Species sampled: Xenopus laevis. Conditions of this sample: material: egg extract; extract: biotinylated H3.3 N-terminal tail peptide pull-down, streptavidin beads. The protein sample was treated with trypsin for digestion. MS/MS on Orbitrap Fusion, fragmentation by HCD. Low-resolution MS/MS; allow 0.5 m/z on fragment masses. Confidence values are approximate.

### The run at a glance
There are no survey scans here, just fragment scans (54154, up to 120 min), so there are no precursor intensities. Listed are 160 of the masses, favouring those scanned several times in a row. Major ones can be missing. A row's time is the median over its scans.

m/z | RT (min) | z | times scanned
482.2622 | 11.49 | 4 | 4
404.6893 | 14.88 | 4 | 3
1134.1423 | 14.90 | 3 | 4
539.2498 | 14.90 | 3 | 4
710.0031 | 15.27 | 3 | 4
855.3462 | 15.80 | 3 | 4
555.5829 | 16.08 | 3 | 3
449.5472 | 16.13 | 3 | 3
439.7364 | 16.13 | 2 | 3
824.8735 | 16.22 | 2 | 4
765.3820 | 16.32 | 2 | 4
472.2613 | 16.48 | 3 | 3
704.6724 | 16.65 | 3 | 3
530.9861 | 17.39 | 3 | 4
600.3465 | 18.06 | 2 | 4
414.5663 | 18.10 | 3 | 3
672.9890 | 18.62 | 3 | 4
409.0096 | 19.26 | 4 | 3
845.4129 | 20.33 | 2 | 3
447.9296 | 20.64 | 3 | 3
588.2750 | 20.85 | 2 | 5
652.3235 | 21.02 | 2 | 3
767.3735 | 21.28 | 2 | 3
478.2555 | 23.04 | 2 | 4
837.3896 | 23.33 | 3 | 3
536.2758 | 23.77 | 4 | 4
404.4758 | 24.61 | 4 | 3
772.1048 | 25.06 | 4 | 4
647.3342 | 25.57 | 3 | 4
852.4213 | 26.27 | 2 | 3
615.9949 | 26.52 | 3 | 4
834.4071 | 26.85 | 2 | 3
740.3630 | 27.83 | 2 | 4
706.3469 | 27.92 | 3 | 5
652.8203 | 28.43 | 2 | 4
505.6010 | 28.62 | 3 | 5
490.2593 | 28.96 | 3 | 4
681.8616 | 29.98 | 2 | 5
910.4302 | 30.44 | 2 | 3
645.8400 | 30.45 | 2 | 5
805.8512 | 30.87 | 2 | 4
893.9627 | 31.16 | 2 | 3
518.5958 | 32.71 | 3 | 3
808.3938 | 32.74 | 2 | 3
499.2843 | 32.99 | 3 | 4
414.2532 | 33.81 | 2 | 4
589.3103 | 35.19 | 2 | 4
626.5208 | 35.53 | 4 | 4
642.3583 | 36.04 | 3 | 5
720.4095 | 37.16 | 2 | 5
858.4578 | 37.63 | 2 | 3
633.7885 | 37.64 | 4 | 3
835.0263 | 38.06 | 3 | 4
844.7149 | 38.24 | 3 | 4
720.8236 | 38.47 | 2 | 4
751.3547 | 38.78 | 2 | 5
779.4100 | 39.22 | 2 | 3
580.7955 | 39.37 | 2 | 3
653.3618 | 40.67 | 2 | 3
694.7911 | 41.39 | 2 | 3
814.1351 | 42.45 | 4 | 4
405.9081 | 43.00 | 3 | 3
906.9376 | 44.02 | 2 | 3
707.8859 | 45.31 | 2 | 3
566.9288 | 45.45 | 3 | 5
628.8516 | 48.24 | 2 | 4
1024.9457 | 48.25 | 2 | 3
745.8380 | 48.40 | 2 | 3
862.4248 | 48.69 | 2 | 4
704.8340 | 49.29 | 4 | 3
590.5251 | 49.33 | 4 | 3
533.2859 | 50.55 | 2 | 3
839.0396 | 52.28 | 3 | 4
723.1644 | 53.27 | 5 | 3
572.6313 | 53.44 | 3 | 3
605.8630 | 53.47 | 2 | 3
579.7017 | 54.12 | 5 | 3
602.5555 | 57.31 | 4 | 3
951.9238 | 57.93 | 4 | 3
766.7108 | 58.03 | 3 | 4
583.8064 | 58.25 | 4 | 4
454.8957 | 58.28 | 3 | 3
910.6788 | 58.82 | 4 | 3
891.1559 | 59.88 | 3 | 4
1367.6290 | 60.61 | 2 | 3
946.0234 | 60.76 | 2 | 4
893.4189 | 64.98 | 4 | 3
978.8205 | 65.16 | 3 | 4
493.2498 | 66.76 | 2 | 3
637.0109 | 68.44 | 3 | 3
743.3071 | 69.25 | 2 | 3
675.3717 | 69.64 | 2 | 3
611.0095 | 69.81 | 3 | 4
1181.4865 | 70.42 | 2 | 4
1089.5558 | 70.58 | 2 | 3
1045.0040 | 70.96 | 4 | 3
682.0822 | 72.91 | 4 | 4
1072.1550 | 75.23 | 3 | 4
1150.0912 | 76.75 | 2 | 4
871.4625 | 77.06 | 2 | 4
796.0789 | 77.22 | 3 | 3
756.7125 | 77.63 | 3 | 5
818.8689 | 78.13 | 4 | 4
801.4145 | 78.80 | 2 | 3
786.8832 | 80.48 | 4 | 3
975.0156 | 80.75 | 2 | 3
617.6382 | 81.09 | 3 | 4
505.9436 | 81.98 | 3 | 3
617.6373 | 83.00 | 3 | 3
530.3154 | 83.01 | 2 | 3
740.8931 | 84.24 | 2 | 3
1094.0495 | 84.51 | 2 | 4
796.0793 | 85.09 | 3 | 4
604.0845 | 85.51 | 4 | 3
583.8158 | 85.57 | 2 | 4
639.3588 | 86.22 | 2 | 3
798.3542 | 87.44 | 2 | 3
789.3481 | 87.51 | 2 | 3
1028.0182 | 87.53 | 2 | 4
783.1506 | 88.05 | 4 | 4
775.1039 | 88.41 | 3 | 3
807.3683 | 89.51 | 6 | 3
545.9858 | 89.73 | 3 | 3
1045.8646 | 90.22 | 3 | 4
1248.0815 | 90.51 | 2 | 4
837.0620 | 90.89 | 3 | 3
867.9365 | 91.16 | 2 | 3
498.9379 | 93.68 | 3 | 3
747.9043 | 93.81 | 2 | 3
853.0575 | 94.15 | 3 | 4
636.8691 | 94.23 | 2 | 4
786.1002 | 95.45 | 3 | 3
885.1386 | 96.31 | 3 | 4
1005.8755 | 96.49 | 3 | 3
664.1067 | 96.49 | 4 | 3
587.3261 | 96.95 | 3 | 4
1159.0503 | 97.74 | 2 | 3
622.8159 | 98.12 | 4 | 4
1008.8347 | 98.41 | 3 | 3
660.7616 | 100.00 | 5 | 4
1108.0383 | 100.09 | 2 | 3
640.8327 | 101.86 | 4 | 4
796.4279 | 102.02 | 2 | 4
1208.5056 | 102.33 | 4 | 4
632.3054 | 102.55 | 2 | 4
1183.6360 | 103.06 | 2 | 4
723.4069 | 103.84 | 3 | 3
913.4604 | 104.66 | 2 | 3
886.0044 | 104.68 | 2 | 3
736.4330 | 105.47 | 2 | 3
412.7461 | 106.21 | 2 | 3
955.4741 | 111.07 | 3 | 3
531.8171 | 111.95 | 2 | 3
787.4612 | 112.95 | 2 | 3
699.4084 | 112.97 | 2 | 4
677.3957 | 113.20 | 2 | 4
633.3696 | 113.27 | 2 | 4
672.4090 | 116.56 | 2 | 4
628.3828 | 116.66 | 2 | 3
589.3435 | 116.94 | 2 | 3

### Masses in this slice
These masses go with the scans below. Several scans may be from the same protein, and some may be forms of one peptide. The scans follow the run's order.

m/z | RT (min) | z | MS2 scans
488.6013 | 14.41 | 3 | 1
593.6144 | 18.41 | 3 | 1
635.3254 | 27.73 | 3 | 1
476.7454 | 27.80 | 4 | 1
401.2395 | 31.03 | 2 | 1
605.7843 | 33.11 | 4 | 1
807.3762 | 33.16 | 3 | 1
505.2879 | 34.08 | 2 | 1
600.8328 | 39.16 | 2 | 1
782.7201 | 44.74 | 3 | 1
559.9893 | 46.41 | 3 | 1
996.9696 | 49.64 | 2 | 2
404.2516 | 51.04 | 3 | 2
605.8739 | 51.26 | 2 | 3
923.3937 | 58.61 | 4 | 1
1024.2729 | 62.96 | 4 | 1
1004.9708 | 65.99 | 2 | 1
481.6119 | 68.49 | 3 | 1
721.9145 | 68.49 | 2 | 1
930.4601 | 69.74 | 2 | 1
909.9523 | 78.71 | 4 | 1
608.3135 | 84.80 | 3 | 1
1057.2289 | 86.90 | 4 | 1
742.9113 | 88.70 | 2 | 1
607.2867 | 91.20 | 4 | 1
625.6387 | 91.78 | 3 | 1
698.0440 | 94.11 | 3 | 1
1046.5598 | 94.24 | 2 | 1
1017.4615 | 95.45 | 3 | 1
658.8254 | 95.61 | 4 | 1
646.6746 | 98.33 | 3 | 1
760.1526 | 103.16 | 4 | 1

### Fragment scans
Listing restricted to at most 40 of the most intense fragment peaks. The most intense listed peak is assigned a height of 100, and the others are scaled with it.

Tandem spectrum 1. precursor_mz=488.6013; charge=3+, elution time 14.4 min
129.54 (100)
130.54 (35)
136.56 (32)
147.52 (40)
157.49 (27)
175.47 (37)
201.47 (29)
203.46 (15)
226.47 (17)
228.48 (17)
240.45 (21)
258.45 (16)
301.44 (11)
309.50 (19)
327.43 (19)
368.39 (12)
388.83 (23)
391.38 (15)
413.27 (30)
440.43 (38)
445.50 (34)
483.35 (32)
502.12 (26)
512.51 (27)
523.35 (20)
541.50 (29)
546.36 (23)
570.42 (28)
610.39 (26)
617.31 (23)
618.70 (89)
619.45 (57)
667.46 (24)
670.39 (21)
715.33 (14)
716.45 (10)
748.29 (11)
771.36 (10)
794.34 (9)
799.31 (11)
Shortlist:
#1 ARVITEEEKNFK - 0.75
Peak assignments: 147.52 [y1 or y2++]; 413.27 [y10+++]; 440.43 [b4]; 523.35 [b5-H2O]; 541.50 [b5]; 618.70 [y10++]; 670.39 [b6]; 794.34 [y6]

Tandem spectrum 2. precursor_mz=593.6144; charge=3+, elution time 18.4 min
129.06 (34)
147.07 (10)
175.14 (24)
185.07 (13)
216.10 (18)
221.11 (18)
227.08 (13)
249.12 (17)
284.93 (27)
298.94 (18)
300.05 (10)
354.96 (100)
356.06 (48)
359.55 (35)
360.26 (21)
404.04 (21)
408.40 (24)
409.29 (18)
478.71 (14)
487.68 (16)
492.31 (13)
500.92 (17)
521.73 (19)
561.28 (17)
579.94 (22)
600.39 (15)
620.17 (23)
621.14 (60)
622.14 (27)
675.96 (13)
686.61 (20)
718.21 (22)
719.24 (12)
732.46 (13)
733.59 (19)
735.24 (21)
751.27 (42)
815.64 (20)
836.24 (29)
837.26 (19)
Shortlist:
#1 TSRFEPPQTDTDTQR - 0.99
Peak assignments: 175.14 [y1]; 359.55 [b6++]; 404.04 [y3]; 408.40 [b7++]; 579.94 [y10++ or b10++]; 620.17 [y5]; 621.14 [b5]; 622.14 [b5 iso1]; 735.24 [y6]; 836.24 [y7]; 837.26 [y7 iso1]

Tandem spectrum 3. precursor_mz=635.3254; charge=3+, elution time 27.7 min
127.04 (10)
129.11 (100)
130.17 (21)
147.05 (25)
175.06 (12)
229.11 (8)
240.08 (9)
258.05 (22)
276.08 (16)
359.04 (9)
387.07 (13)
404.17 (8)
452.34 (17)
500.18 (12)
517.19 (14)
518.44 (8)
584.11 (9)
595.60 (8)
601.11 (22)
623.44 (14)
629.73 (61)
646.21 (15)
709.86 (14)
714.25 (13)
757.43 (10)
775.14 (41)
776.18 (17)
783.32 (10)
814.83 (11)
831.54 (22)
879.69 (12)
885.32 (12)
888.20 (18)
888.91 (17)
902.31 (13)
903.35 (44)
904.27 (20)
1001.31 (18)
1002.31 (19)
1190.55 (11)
Shortlist:
#1 KNNEDLSTVKEELQEK - 0.99
Peak assignments: 129.11 [y1-H2O]; 147.05 [y1]; 258.05 [y2-H2O]; 276.08 [y2]; 387.07 [y3-NH3]; 404.17 [y3]; 500.18 [y4-NH3]; 517.19 [y4]; 584.11 [b5-NH3]; 595.60 [y10++]; 601.11 [b5]; 629.73 [b11++]; 646.21 [y5]; 709.86 [y12++]; 714.25 [b6]; 775.14 [y6]; 776.18 [y6 iso1]; 783.32 [b7-H2O]; 814.83 [b14++]; 831.54 [y14++]; 885.32 [y7-H2O or b8-NH3]; 888.20 [y15++]; 902.31 [b8]; 903.35 [y7]; 904.27 [y7 iso1]; 1001.31 [b9]; 1002.31 [y8]; 1190.55 [y10]

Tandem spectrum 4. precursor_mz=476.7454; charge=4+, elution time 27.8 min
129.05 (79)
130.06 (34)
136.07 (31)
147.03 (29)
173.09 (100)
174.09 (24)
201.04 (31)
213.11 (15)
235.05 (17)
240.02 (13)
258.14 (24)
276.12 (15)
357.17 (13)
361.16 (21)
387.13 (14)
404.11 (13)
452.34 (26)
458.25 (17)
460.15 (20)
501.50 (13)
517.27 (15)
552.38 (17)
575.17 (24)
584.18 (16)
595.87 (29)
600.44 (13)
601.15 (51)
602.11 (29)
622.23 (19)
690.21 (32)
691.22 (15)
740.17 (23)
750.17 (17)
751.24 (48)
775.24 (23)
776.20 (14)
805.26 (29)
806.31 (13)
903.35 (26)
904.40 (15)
The same neutral mass as scan 3, in a different charge state and at about the same time. Recurring here: scan 3's b5, y1, y2, y3, y4, y6, y7 and y10++.
Shortlist:
#1 KNNEDLSTVKEELQEK - 0.99
Peak assignments: 129.05 [y1-H2O]; 147.03 [y1]; 258.14 [y2-H2O]; 276.12 [y2]; 357.17 [b3]; 387.13 [y3-NH3]; 404.11 [y3]; 501.50 [b9++ or y8++]; 517.27 [y4]; 552.38 [y9++]; 584.18 [b5-NH3]; 595.87 [y10++]; 601.15 [b5]; 751.24 [b13++]; 775.24 [y6]; 776.20 [y6 iso1]; 903.35 [y7]; 904.40 [y7 iso1]

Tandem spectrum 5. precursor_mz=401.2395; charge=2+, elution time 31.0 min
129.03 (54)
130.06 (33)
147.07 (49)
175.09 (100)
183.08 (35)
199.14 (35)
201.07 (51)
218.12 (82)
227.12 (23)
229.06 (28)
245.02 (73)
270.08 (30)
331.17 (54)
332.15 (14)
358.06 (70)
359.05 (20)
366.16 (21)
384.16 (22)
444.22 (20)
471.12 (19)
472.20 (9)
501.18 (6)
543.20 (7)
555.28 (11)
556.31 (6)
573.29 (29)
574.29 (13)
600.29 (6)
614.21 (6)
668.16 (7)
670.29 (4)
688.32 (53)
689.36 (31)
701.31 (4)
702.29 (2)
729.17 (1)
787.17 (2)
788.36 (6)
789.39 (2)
Shortlist:
#1 LDEILAK - 0.98
Peak assignments: 129.03 [y1-H2O]; 147.07 [y1]; 201.07 [a2]; 218.12 [y2]; 229.06 [b2]; 331.17 [y3]; 358.06 [b3]; 359.05 [b3 iso1]; 444.22 [y4]; 471.12 [b4]; 555.28 [y5-H2O]; 573.29 [y5]; 574.29 [y5 iso1]; 670.29 [y6-H2O]; 688.32 [y6]; 689.36 [y6 iso1]

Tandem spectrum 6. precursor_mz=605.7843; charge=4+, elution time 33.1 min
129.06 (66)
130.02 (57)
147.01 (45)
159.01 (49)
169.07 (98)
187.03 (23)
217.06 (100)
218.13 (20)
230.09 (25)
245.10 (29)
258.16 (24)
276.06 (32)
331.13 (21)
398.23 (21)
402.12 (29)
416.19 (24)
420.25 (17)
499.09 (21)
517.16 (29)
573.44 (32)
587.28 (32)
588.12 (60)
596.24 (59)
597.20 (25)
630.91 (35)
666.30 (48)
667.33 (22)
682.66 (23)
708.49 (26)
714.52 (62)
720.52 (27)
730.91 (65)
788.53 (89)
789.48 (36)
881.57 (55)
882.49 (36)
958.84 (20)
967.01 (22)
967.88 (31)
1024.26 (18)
Shortlist:
#1 LMENGNWDEANSEKQRLEEK - 0.99
Peak assignments: 129.06 [y1-H2O]; 147.01 [y1]; 159.01 [W immonium]; 217.06 [a2]; 245.10 [b2]; 258.16 [y2-H2O]; 276.06 [y2]; 402.12 [y6++]; 517.16 [a5]; 588.12 [y14+++]; 630.91 [y10++]; 666.30 [y11++]; 730.91 [y12++]; 788.53 [y13++]; 881.57 [y14++]; 967.01 [y16++]; 1024.26 [y17++]

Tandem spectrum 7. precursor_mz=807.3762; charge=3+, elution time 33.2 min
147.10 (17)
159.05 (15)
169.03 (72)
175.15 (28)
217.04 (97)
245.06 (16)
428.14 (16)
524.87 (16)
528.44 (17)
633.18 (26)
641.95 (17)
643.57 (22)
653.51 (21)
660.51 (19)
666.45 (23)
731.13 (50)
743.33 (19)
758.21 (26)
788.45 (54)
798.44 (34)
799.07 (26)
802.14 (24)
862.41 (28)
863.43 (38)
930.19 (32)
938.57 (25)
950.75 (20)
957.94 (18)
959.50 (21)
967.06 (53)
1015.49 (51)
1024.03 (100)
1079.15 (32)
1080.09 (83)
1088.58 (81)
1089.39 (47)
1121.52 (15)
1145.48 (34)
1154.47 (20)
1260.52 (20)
Same neutral mass as scan 6, at another charge and at about the same time. Shared peaks include that scan's b2, y1, y11++, y12++, y13++, y16++ and y17++.
Shortlist:
#1 LMENGNWDEANSEKQRLEEK - 0.99
Peak assignments: 147.10 [y1]; 159.05 [W immonium]; 217.04 [a2]; 245.06 [b2]; 641.95 [b6-NH3]; 666.45 [y11++]; 731.13 [y12++]; 788.45 [y13++]; 802.14 [y6]; 930.19 [y7]; 938.57 [y15++]; 957.94 [y16-H2O++]; 967.06 [y16++]; 1024.03 [y17++]; 1088.58 [y18++]; 1154.47 [y19++]; 1260.52 [y10]

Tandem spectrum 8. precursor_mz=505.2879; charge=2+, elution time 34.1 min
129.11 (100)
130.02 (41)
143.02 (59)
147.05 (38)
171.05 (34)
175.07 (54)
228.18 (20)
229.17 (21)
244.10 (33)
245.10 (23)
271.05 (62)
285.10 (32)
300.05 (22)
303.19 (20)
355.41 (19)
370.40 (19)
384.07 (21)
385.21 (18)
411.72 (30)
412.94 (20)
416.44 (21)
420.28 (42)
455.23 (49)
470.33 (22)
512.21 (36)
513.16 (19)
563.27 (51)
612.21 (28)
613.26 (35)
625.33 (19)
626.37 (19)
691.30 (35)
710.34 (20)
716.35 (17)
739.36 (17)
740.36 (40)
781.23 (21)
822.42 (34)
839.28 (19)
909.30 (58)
Shortlist: no peptide assigned

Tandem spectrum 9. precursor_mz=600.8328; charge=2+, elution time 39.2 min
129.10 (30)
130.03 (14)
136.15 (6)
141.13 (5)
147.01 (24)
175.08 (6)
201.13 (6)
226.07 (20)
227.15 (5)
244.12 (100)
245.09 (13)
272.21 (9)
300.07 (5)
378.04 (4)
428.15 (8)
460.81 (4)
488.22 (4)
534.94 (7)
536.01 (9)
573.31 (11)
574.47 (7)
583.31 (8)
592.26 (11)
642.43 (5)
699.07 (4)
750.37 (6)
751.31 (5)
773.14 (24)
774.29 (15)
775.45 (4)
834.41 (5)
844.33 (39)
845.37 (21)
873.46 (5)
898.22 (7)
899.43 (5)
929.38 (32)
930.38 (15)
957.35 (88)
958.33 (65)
Shortlist:
#1 (+42.01)-ASTSRIDALPK - 0.99
Peak assignments: 129.10 [y1-H2O]; 147.01 [y1]; 201.13 [b2]; 226.07 [y2-H2O]; 244.12 [y2]; 272.21 [y5++]; 428.15 [y4]; 773.14 [b7]; 774.29 [b7 iso1]; 844.33 [b8]; 845.37 [b8 iso1]; 929.38 [a9]; 957.35 [b9]; 958.33 [b9 iso1]

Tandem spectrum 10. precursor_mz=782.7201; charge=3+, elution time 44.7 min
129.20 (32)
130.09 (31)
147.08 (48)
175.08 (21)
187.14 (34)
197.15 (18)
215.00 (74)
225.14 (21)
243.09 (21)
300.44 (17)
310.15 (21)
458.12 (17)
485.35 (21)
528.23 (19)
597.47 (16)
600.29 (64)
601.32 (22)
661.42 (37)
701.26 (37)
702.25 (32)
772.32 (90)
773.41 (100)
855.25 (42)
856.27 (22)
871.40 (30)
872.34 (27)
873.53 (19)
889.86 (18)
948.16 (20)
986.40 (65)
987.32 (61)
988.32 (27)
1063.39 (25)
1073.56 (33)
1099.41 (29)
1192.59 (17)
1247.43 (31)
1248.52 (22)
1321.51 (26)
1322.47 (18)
Shortlist:
#1 VNRNQDGAMLSSSDVATPSLQR - 0.90
Peak assignments: 175.08 [y1]; 243.09 [b4++ or y4-H2O++]; 300.44 [y5++]; 600.29 [y5]; 601.32 [y5 iso1]; 701.26 [y6]; 772.32 [y7]; 855.25 [b8]; 856.27 [b8 iso1]; 871.40 [y8]; 986.40 [y9]; 1073.56 [y10]; 1099.41 [b10]; 1247.43 [y12]; 1248.52 [y12 iso1]

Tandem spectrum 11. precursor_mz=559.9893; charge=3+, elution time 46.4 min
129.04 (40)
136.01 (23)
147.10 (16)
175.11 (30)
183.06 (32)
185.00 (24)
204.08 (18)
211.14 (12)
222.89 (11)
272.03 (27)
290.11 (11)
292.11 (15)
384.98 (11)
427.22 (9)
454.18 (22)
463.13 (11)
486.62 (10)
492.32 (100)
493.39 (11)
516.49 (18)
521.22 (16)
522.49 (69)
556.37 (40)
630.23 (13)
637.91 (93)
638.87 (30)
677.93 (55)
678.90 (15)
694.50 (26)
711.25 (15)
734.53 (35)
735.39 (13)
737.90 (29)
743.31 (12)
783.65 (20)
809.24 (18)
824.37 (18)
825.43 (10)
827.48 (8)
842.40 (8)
Shortlist:
#1 IPLTDNSLIEKHLGK - 0.50
#2 IPLTDNSLIEKHIGK - 0.50
The I/L forms fit the peaks equally well.
Peak assignments (first sequence): 129.04 [y1-H2O]; 147.10 [y1]; 183.06 [a2]; 204.08 [y2]; 211.14 [b2]; 454.18 [y4]; 492.32 [b13+++]; 522.49 [y14+++]; 677.93 [y12++]; 711.25 [y6]; 734.53 [y13++]; 737.90 [b13++]; 824.37 [y7]; 825.43 [y7 iso1]

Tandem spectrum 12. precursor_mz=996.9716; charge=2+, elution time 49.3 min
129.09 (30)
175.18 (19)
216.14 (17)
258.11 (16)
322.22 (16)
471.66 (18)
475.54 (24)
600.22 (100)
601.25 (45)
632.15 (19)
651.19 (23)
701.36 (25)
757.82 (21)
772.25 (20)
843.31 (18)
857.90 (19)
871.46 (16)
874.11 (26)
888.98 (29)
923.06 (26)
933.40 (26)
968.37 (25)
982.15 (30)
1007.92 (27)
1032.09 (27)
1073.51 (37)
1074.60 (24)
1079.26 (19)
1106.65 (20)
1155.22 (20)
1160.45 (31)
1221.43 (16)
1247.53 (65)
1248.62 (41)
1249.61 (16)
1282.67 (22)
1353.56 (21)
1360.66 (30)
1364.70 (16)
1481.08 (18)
Compared with scan 10, this peptide measures about 353.21 Da lighter. Recurring here: scan 10's y1, y5, y6, y7, y8, y10 and y12.
Shortlist:
#1 NQDGAM(+15.99)LSSSDVATPSLQR - 0.99
Peak assignments: 175.18 [y1]; 600.22 [y5]; 601.25 [y5 iso1]; 701.36 [y6]; 772.25 [y7]; 871.46 [y8]; 968.37 [y9-H2O]; 1073.51 [y10]; 1074.60 [y10 iso1]; 1160.45 [y11]; 1221.43 [b12]; 1247.53 [y12]; 1248.62 [y12 iso1]; 1360.66 [y13]

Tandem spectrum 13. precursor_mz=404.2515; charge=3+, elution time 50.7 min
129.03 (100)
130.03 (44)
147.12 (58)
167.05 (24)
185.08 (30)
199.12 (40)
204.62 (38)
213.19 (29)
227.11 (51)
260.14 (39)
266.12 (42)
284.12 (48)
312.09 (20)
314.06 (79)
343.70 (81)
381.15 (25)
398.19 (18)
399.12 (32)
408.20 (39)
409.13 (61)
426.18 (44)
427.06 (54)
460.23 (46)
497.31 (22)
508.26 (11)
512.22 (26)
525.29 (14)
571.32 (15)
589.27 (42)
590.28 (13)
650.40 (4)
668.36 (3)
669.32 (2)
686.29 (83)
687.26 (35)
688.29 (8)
Shortlist:
#1 KLPSVPESLLK - 0.99
Peak assignments: 129.03 [y1-H2O]; 147.12 [y1]; 260.14 [y2]; 312.09 [b6++]; 343.70 [y6++]; 408.20 [b4-H2O]; 426.18 [b4]; 460.23 [y4]; 497.31 [a5]; 508.26 [b5-NH3]; 525.29 [b5]; 571.32 [y5-H2O]; 589.27 [y5]; 590.28 [y5 iso1]; 668.36 [y6-H2O]; 686.29 [y6]; 687.26 [y6 iso1]

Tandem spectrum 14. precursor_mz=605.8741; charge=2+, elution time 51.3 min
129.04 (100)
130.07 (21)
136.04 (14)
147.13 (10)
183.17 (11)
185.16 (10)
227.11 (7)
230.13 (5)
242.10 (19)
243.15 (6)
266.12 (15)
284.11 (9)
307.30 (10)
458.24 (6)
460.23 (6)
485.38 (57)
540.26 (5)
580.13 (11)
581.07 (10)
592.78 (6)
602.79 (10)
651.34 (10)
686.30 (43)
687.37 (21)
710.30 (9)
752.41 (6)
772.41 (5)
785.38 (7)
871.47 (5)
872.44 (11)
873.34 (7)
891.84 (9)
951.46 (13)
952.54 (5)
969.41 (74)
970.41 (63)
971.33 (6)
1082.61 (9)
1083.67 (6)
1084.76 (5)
The same neutral mass as scan 13, in a different charge state. Recurring here: that scan's y1, y4 and y6.
Shortlist:
#1 KLPSVPESLLK - 0.99
Peak assignments: 129.04 [y1-H2O]; 147.13 [y1]; 242.10 [b2]; 460.23 [y4]; 485.38 [y9++]; 686.30 [y6]; 687.37 [y6 iso1]; 785.38 [y7]; 872.44 [y8]; 873.34 [y8 iso1]; 951.46 [b9]; 969.41 [y9]; 1082.61 [y10]; 1083.67 [y10 iso1]

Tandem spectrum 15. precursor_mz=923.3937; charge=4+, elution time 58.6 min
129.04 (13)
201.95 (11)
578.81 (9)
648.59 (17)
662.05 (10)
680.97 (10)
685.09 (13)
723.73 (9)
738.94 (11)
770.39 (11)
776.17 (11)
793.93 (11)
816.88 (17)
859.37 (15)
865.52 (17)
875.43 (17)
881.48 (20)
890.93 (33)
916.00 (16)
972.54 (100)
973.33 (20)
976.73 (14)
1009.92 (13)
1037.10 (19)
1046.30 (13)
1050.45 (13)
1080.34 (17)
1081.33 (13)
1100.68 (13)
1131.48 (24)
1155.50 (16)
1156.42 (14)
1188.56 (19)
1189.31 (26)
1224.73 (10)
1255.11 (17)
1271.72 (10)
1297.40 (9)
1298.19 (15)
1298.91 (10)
Shortlist:
#1 (+42.01)-MDNSTEETFSMDTSEPLEEGEQTHEQRPHTR - 0.60
Peak assignments: 865.52 [b15-H2O++ or y22+++]; 972.54 [y16++]; 1037.10 [y17++]; 1080.34 [b9-NH3 or y18++]; 1131.48 [y19++]; 1188.56 [y20++]; 1271.72 [y10-H2O]; 1297.40 [b11-H2O or y22++]

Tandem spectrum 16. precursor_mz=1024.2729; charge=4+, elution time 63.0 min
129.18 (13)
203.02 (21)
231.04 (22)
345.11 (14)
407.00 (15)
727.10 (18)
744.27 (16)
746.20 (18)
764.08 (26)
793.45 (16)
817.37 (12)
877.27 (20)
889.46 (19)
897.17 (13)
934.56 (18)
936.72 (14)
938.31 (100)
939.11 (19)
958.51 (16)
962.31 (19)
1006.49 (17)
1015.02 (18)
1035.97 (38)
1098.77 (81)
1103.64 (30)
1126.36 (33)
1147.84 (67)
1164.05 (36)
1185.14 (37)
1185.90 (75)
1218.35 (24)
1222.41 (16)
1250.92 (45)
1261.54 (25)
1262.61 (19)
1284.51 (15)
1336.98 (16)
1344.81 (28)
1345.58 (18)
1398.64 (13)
Shortlist: not identified

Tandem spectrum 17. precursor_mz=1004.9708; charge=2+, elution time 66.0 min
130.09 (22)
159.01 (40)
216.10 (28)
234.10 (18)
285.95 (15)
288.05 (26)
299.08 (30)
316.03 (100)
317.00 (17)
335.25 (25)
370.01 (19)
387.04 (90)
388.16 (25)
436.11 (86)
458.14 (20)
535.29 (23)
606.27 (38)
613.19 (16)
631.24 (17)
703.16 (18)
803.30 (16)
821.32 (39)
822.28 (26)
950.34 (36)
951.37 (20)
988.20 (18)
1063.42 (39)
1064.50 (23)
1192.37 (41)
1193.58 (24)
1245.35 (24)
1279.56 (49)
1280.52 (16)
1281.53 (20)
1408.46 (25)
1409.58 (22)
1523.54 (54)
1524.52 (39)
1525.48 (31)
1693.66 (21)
Shortlist:
#1 WEAVDESELESQAVTTSK - 0.99
Peak assignments: 216.10 [y2-H2O]; 234.10 [y2]; 288.05 [a2]; 316.03 [b2]; 335.25 [y3]; 370.01 [b3-NH3]; 387.04 [b3]; 388.16 [b3 iso1]; 436.11 [y4]; 458.14 [a4]; 535.29 [y5]; 606.27 [y6]; 631.24 [y12-H2O++]; 803.30 [y8-H2O]; 821.32 [y8]; 822.28 [y8 iso1]; 950.34 [y9]; 951.37 [y9 iso1]; 1063.42 [y10]; 1064.50 [y10 iso1]; 1192.37 [y11]; 1279.56 [y12]; 1280.52 [y12 iso1]; 1408.46 [y13]; 1409.58 [y13 iso1]; 1523.54 [y14]; 1524.52 [y14 iso1]; 1693.66 [y16]

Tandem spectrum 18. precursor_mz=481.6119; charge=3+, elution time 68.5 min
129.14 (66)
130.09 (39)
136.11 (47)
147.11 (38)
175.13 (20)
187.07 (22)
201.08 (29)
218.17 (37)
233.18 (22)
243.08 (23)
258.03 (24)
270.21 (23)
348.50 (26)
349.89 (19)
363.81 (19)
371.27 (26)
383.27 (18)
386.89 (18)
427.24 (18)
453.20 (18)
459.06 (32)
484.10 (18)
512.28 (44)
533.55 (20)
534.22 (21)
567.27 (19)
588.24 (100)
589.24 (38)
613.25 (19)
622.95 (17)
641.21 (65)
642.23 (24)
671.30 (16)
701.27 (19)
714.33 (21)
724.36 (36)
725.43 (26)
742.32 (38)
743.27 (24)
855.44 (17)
Shortlist:
#1 LRLEETLEQLAK - 0.99
Peak assignments: 129.14 [y1-H2O]; 147.11 [y1]; 201.08 [y2-NH3]; 218.17 [y2]; 270.21 [b2]; 383.27 [b3]; 459.06 [y4]; 512.28 [b4]; 588.24 [y5]; 589.24 [y5 iso1]; 613.25 [b10++ or a5]; 641.21 [b5]; 642.23 [b5 iso1]; 701.27 [y6]; 742.32 [b6]; 743.27 [b6 iso1]; 855.44 [b7]

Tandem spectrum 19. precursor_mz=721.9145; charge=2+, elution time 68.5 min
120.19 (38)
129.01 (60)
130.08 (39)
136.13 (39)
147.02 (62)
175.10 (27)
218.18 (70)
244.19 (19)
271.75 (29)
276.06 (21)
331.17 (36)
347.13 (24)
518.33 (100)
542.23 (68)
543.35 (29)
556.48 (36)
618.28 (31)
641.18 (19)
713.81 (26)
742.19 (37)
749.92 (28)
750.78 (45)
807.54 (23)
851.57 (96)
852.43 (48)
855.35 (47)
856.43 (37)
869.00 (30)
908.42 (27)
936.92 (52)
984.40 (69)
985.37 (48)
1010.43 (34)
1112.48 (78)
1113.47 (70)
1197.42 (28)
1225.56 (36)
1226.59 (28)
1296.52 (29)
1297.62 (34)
Same neutral mass as scan 18, at another charge and at about the same time. Shared peaks include scan 18's b5, b6, b7, y1 and y2.
Shortlist:
#1 LRLEETLEQLAK - 0.99
Peak assignments: 129.01 [y1-H2O]; 147.02 [y1]; 218.18 [y2]; 331.17 [y3]; 641.18 [b5]; 713.81 [precursor-NH3++]; 742.19 [b6]; 855.35 [b7]; 984.40 [b8]; 985.37 [b8 iso1]; 1112.48 [b9]; 1225.56 [b10]; 1226.59 [b10 iso1]; 1296.52 [b11]

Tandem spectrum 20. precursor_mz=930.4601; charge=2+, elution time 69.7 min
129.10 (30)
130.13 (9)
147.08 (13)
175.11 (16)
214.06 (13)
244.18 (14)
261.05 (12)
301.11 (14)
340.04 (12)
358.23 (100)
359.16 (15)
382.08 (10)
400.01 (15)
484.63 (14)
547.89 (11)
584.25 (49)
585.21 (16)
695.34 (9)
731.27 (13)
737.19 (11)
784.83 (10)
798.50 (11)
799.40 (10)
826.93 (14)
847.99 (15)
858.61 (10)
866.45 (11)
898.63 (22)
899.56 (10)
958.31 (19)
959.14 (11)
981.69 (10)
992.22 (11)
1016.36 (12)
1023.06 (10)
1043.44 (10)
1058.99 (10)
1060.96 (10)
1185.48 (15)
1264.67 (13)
Shortlist:
#1 SSGSVQENLNLFPEPGGK - 0.99
Peak assignments: 129.10 [y1-H2O]; 147.08 [y1 or a2]; 175.11 [b2]; 214.06 [b3-H2O]; 261.05 [y3]; 301.11 [b4-H2O]; 340.04 [y4-H2O]; 358.23 [y4]; 359.16 [y4 iso1]; 400.01 [b5-H2O]; 584.25 [y6]; 585.21 [y6 iso1]; 731.27 [y7]; 958.31 [y9]; 959.14 [y9 iso1]; 1016.36 [b10]; 1185.48 [y11]

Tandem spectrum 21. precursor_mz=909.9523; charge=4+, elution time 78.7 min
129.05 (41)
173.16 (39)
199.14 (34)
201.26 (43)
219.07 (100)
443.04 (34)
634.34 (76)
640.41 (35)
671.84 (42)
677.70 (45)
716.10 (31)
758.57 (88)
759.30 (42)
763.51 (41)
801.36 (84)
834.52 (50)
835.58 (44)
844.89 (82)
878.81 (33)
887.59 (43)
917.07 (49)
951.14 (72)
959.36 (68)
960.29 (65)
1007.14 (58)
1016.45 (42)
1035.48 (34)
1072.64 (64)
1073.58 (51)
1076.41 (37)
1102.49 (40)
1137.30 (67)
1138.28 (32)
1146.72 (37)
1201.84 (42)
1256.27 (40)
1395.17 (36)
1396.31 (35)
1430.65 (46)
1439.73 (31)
Shortlist:
#1 LLAHPLQRPFQSHAAYSLLEEEEESPESEVTV selected as M+1 - 0.90
Peak assignments: 199.14 [a2]; 219.07 [y2]; 640.41 [b17+++]; 758.57 [b20+++]; 763.51 [b13++]; 834.52 [b15++]; 887.59 [b23+++]; 959.36 [b17++]; 1016.45 [b18++]; 1072.64 [b19++]; 1137.30 [b20++]; 1201.84 [b21++]; 1395.17 [b24++]

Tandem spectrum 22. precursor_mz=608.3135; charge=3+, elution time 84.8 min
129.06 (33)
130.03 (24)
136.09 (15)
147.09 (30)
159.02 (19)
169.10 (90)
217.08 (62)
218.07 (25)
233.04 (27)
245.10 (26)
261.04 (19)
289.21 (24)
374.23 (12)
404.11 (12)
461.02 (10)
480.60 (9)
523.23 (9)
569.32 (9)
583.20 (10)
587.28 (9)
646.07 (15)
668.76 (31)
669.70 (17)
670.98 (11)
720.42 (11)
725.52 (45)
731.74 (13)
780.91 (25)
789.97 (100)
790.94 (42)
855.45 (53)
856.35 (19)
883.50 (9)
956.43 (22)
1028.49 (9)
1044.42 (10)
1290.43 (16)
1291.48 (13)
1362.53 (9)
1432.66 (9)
Shortlist:
#1 LMELYERLEELDAAK - 0.99
Peak assignments: 129.06 [y1-H2O]; 136.09 [Y immonium]; 147.09 [y1]; 217.08 [a2]; 245.10 [b2]; 289.21 [y3]; 374.23 [b3]; 404.11 [y4]; 523.23 [y9++]; 587.28 [y10++]; 668.76 [y11++]; 725.52 [y12++]; 780.91 [y13-H2O++]; 789.97 [y13++]; 855.45 [y14++]; 1044.42 [y9]; 1432.66 [y12-NH3]

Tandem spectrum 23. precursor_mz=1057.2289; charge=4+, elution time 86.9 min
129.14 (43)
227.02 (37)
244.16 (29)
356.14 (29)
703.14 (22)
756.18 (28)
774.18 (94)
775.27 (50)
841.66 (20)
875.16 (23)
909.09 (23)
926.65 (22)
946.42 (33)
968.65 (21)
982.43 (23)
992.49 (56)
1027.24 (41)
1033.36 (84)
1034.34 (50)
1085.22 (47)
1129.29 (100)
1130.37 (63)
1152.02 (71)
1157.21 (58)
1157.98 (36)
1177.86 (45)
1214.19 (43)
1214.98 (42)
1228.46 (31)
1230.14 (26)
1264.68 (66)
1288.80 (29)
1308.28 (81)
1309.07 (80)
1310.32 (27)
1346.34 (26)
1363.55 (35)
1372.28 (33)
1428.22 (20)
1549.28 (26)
Shortlist:
#1 KDNEDTAPEEPEQQSTNGSSVTEVDEVTKQMEEFELR - 0.90
Peak assignments: 227.02 [b2-NH3]; 244.16 [b2 or b4++]; 703.14 [b6]; 756.18 [b7-H2O]; 774.18 [b7]; 775.27 [b7 iso1]; 909.09 [y24-H2O+++]; 982.43 [b9-H2O]; 1033.36 [y27+++]; 1085.22 [y18++]; 1129.29 [b10]; 1130.37 [b10 iso1]; 1157.21 [y20++]; 1214.19 [y21++]; 1228.46 [b23-H2O++]; 1264.68 [y22++]; 1308.28 [y23++]; 1310.32 [y10]; 1372.28 [y24++]; 1549.28 [y27++]

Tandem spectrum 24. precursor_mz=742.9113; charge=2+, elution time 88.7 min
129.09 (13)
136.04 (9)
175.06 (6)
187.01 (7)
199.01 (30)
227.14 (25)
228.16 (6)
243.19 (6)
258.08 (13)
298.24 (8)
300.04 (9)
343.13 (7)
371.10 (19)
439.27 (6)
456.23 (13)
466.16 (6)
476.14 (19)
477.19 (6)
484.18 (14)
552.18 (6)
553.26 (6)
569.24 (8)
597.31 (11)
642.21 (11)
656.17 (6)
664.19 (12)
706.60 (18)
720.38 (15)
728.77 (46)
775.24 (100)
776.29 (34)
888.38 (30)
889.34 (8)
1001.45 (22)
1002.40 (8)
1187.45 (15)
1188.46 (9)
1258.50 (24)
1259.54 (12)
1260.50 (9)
Shortlist:
#1 LLAGELLPSDGMIR - 0.99
Peak assignments: 175.06 [y1]; 199.01 [a2]; 227.14 [b2]; 298.24 [b3]; 456.23 [a5]; 466.16 [b5-H2O]; 476.14 [y4]; 477.19 [y4 iso1]; 484.18 [b5]; 569.24 [a6]; 597.31 [b6]; 775.24 [y7]; 776.29 [y7 iso1]; 888.38 [y8]; 889.34 [y8 iso1]; 1001.45 [y9]; 1002.40 [y9 iso1]; 1187.45 [y11]; 1188.46 [y11 iso1]; 1258.50 [y12]; 1259.54 [y12 iso1]

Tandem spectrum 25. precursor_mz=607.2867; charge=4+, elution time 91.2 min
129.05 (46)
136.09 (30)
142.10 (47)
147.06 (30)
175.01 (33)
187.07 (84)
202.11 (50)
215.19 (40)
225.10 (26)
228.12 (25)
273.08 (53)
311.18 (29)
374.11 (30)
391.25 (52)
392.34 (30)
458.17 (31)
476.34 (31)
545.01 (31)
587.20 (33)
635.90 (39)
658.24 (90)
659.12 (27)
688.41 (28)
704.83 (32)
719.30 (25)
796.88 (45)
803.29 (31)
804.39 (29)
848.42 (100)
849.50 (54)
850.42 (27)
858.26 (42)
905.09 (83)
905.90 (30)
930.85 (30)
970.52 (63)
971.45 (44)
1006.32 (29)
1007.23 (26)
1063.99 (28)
Shortlist:
#1 ITSNAMINACRDFMSLAESHSK - 0.99
Peak assignments: 129.05 [y1-H2O]; 147.06 [y1]; 187.07 [a2]; 215.19 [b2]; 458.17 [y4]; 587.20 [y5]; 658.24 [y6]; 659.12 [y6 iso1]; 704.83 [y12++]; 719.30 [b13++]; 848.42 [y15++]; 858.26 [y8]; 905.09 [y16++]; 970.52 [y17++]; 1006.32 [y18++]

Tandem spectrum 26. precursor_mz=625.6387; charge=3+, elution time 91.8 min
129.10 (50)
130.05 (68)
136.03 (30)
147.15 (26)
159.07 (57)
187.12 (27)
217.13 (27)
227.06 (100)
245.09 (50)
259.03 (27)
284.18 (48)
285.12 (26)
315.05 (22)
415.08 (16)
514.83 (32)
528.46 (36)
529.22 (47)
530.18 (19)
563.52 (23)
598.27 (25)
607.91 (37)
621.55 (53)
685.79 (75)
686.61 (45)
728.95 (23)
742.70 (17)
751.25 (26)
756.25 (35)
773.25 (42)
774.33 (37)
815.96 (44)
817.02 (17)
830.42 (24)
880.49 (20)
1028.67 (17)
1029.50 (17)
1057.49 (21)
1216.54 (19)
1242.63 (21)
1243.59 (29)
Shortlist:
#1 RKPFPFPWWQMEEP - 0.99
Peak assignments: 129.10 [a1]; 159.07 [W immonium]; 245.09 [y2]; 415.08 [b9+++]; 528.46 [b8++]; 529.22 [b4]; 530.18 [b4 iso1]; 598.27 [a5]; 621.55 [b9++]; 685.79 [b10++]; 742.70 [b11-H2O++ or b11-NH3++]; 751.25 [b11++]; 773.25 [b6]; 815.96 [b12++]; 880.49 [b13++]; 1242.63 [b9]

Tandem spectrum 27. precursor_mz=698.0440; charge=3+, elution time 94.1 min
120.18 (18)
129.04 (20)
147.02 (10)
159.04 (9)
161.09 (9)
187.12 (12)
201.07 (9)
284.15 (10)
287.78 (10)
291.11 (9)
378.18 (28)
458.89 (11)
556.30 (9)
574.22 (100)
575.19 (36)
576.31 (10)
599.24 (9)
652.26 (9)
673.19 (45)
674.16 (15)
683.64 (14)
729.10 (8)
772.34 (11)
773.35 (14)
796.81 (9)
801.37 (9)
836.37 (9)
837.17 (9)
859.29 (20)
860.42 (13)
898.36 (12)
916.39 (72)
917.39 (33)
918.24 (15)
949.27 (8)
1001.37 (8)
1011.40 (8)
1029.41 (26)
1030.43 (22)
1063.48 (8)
Shortlist:
#1 TSLEKELDLFGSVVPVSGSK - 0.99
Peak assignments: 129.04 [y1-H2O]; 147.02 [y1]; 284.15 [b3-H2O]; 287.78 [y6++]; 291.11 [y3]; 378.18 [y4]; 458.89 [y10++ or b8++]; 556.30 [y6-H2O]; 574.22 [y6]; 575.19 [y6 iso1]; 652.26 [b12-NH3++ or b12-H2O++]; 673.19 [y7]; 674.16 [y7 iso1]; 772.34 [y8]; 773.35 [a7]; 801.37 [b7]; 859.29 [y9]; 860.42 [y9 iso1]; 898.36 [b8-H2O or y10-H2O]; 916.39 [y10 or b8]; 1001.37 [a9]; 1011.40 [b9-H2O]; 1029.41 [b9]; 1063.48 [y11]

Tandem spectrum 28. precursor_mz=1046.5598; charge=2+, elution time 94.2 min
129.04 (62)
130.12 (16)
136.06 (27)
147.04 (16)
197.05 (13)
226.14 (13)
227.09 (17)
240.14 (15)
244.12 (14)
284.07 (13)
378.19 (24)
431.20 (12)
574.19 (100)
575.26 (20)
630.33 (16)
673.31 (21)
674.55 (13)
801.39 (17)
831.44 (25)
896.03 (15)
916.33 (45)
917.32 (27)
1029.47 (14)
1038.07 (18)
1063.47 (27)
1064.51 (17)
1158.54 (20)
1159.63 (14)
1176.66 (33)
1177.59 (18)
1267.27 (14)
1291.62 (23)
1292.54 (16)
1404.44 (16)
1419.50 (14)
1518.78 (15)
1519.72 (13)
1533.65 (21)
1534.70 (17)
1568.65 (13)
Same neutral mass as scan 27, in a different charge state and at about the same time. Recurring here: that scan's b7, b9, y1, y4, y6, y7 and y11.
Shortlist:
#1 TSLEKELDLFGSVVPVSGSK - 0.99
Peak assignments: 129.04 [y1-H2O]; 147.04 [y1]; 284.07 [b3-H2O]; 378.19 [y4]; 431.20 [b4]; 574.19 [y6]; 575.26 [y6 iso1]; 673.31 [y7]; 801.39 [b7]; 831.44 [y16++]; 896.03 [y17++]; 916.33 [y10 or b8]; 1029.47 [b9]; 1063.47 [y11]; 1064.51 [y11 iso1]; 1158.54 [b10-H2O or y12-H2O]; 1176.66 [y12]; 1177.59 [y12 iso1]; 1291.62 [y13]; 1292.54 [y13 iso1]; 1419.50 [b13]; 1518.78 [b14]; 1519.72 [b14 iso1]; 1533.65 [y15]; 1534.70 [y15 iso1]

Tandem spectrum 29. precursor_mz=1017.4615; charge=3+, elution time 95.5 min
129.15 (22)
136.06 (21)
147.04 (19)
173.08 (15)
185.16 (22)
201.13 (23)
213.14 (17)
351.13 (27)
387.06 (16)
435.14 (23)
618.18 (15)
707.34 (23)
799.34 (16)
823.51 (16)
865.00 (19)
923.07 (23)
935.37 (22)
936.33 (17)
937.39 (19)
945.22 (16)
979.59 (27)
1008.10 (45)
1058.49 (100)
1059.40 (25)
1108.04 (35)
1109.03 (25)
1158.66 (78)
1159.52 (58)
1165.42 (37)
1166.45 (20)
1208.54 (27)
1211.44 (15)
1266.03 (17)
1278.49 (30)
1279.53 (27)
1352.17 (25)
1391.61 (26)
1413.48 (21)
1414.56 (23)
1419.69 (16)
Shortlist:
#1 EAFGDDVTVTGIDAMNPSTREDFTEFGK selected as M+1 - 0.70
Peak assignments: 129.15 [y1-H2O]; 147.04 [y1]; 173.08 [a2]; 201.13 [b2]; 351.13 [y3]; 387.06 [b4-H2O]; 707.34 [y12++]; 923.07 [y16++]; 979.59 [y17++]; 1008.10 [y18++]; 1058.49 [y19++]; 1108.04 [y20++]; 1158.66 [y21++]; 1208.54 [y22++]; 1211.44 [y10-H2O]; 1266.03 [y23++]; 1391.61 [b14]; 1413.48 [y12]; 1414.56 [b26-H2O++]

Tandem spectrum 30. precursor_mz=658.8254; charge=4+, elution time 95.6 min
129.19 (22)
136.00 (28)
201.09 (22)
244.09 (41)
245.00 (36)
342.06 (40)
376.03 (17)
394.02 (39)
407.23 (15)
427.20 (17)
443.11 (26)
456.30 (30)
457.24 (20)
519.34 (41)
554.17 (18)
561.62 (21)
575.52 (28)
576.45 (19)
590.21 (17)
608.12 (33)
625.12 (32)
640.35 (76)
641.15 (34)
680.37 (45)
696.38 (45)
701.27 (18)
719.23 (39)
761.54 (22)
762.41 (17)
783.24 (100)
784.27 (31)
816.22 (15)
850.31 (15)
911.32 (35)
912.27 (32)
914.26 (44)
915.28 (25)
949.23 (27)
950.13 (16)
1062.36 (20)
Shortlist:
#1 YHQHLTEQLELELSPLEYMMK - 0.90
Peak assignments: 129.19 [y1-H2O]; 136.00 [Y immonium]; 456.30 [y7++]; 519.34 [b8++]; 554.17 [y4-H2O]; 640.35 [b10++]; 701.27 [y5]; 761.54 [b12++]; 911.32 [y7]

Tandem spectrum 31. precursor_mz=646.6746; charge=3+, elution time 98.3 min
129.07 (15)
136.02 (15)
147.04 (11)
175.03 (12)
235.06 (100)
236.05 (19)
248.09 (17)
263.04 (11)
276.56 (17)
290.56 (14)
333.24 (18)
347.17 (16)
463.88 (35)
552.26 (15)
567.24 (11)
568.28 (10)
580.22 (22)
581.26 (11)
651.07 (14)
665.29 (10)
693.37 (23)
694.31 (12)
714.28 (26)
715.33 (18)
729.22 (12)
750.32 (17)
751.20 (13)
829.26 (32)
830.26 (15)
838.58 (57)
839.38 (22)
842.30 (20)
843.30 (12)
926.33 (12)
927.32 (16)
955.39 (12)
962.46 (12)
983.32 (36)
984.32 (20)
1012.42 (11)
Shortlist:
#1 DFPVRNLLGPDFGYVTK - 0.99
Peak assignments: 129.07 [y1-H2O]; 136.02 [Y immonium]; 147.04 [y1]; 235.06 [a2]; 248.09 [y2]; 263.04 [b2]; 347.17 [y3]; 463.88 [y8++]; 567.24 [y5]; 714.28 [y6]; 729.22 [b6]; 829.26 [y7]; 830.26 [y7 iso1]; 838.58 [y15++]; 842.30 [b7]; 843.30 [b7 iso1]; 926.33 [y8]; 955.39 [b8]; 983.32 [y9]; 984.32 [y9 iso1]; 1012.42 [b9]

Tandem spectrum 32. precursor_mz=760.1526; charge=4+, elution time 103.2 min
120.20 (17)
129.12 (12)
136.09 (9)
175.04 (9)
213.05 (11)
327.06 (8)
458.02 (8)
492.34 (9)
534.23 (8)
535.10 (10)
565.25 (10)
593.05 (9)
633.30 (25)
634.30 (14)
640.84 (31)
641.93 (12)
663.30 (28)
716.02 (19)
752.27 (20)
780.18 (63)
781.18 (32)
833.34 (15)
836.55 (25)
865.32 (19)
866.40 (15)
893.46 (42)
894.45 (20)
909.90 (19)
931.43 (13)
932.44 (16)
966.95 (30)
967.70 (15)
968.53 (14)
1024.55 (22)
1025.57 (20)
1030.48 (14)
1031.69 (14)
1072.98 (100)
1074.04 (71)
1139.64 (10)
Shortlist:
#1 RLYEAFLPDNFIRPQTDQAVEVFIR - 0.99
Peak assignments: 129.12 [a1]; 136.09 [Y immonium]; 175.04 [y1]; 534.23 [y4]; 633.30 [b5]; 634.30 [b5 iso1]; 663.30 [y5]; 716.02 [y18+++]; 780.18 [y13++]; 833.34 [y7]; 836.55 [y14++]; 893.46 [b7]; 894.45 [b7 iso1]; 909.90 [y15++]; 931.43 [b15++]; 966.95 [y16++]; 1024.55 [y17++]; 1030.48 [b17-NH3++ or b17-H2O++]; 1072.98 [y18++]

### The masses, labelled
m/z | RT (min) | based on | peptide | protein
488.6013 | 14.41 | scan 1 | ARVITEEEKNFK (uncertain) | rpl13.S, if the peptide is right
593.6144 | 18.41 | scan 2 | TSRFEPPQTDTDTQR | u2surp.L
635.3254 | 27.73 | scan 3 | KNNEDLSTVKEELQEK | Glutathione S-transferase omega (Q6NRQ9)
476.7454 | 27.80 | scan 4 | KNNEDLSTVKEELQEK | Glutathione S-transferase omega (Q6NRQ9)
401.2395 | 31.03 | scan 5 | LDEILAK | Glutathione S-transferase omega (Q6NRQ9)
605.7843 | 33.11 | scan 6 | LMENGNWDEANSEKQRLEEK | osbp.L
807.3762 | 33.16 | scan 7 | LMENGNWDEANSEKQRLEEK | osbp.L
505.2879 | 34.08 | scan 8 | not assigned | -
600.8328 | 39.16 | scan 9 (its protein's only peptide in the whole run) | (+42.01)-ASTSRIDALPK | gtf2b (rests on one peptide)
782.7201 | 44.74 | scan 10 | VNRNQDGAMLSSSDVATPSLQR | eif4enif1.L
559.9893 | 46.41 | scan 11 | IPLTDNSLIEKHLGK (I or L uncertain) | rpl7.S
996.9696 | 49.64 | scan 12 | NQDGAM(+15.99)LSSSDVATPSLQR | eif4enif1.L
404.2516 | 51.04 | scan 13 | KLPSVPESLLK | rpl7.S
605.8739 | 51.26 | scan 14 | KLPSVPESLLK | rpl7.S
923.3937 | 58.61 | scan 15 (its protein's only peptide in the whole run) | (+42.01)-MDNSTEETFSMDTSEPLEEGEQTHEQRPHTR (uncertain) | babam1, if the peptide is right (rests on one peptide)
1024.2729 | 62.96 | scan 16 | not assigned | -
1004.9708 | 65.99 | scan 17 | WEAVDESELESQAVTTSK | u2surp.L
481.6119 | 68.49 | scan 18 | LRLEETLEQLAK | osbp.L
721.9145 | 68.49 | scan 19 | LRLEETLEQLAK | osbp.L
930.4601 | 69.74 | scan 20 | SSGSVQENLNLFPEPGGK | a variant or close relative of LOC733260 protein (Q4V7N9)
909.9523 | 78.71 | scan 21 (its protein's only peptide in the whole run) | LLAHPLQRPFQSHAAYSLLEEEEESPESEVTV selected as M+1 | babam1 (rests on one peptide)
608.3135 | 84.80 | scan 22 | LMELYERLEELDAAK | abcf2.L
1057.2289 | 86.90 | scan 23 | KDNEDTAPEEPEQQSTNGSSVTEVDEVTKQMEEFELR | abcf2.L
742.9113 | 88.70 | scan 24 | LLAGELLPSDGMIR | abcf2.L
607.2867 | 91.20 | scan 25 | ITSNAMINACRDFMSLAESHSK | osbp.L
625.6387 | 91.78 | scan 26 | RKPFPFPWWQMEEP | padi2.S
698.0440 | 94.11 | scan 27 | TSLEKELDLFGSVVPVSGSK | LOC733260 protein (Q4V7N9)
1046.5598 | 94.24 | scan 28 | TSLEKELDLFGSVVPVSGSK | LOC733260 protein (Q4V7N9)
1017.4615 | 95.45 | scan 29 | EAFGDDVTVTGIDAMNPSTREDFTEFGK selected as M+1 (uncertain) | eif3j.L, if the peptide is right
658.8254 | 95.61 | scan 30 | YHQHLTEQLELELSPLEYMMK | abcf2.L
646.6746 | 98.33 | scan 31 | DFPVRNLLGPDFGYVTK | padi2.S
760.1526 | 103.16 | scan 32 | RLYEAFLPDNFIRPQTDQAVEVFIR | LOC733260 protein (Q4V7N9)

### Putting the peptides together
- Scans 2 and 17: 2 peptides of U2 snRNP-associated SURP motif-containing protein (u2surp.L, A0A8J0VHL8). These scans cover residues 184-198 and 717-734 of its 982 residues.
- Scans 3, 4 and 5: 2 peptides of Glutathione S-transferase omega (MGC82327, Q6NRQ9). These scans cover residues 134-149 and 153-159 of its 241 residues.
- Scans 6, 7, 18, 19 and 25: 3 peptides of Oxysterol-binding protein (osbp.L, A0A8J0T1K1). These scans cover residues 247-268, 282-293 and 698-717 of its 782 residues.
- Scans 10 and 12: 2 peptides of Eukaryotic Translation initiation factor 4E transporter isoform X1 (eif4enif1.L, A0A8J0VDB7). These scans cover residues 498-519 of its 957 residues.
- Scans 11, 13 and 14: 2 peptides of Large ribosomal subunit protein uL30 (rpl7.S, A0A974HEA8). These scans cover residues 8-18 and 165-179 of its 246 residues.
- Scans 20, 27, 28 and 32: 3 peptides of LOC733260 protein (LOC733260, Q4V7N9) or of its close relatives.
- Scans 22, 23, 24 and 30: 4 peptides of ATP-binding cassette sub-family F member 2 (abcf2.L, Q7ZWW5). These scans cover residues 25-61, 184-198, 437-450 and 460-480 of its 607 residues.
- Scans 26 and 31: 2 peptides of protein-arginine deiminase (padi2.S, Q7ZWR3). These scans cover residues 376-392 and 647-660 of its 660 residues.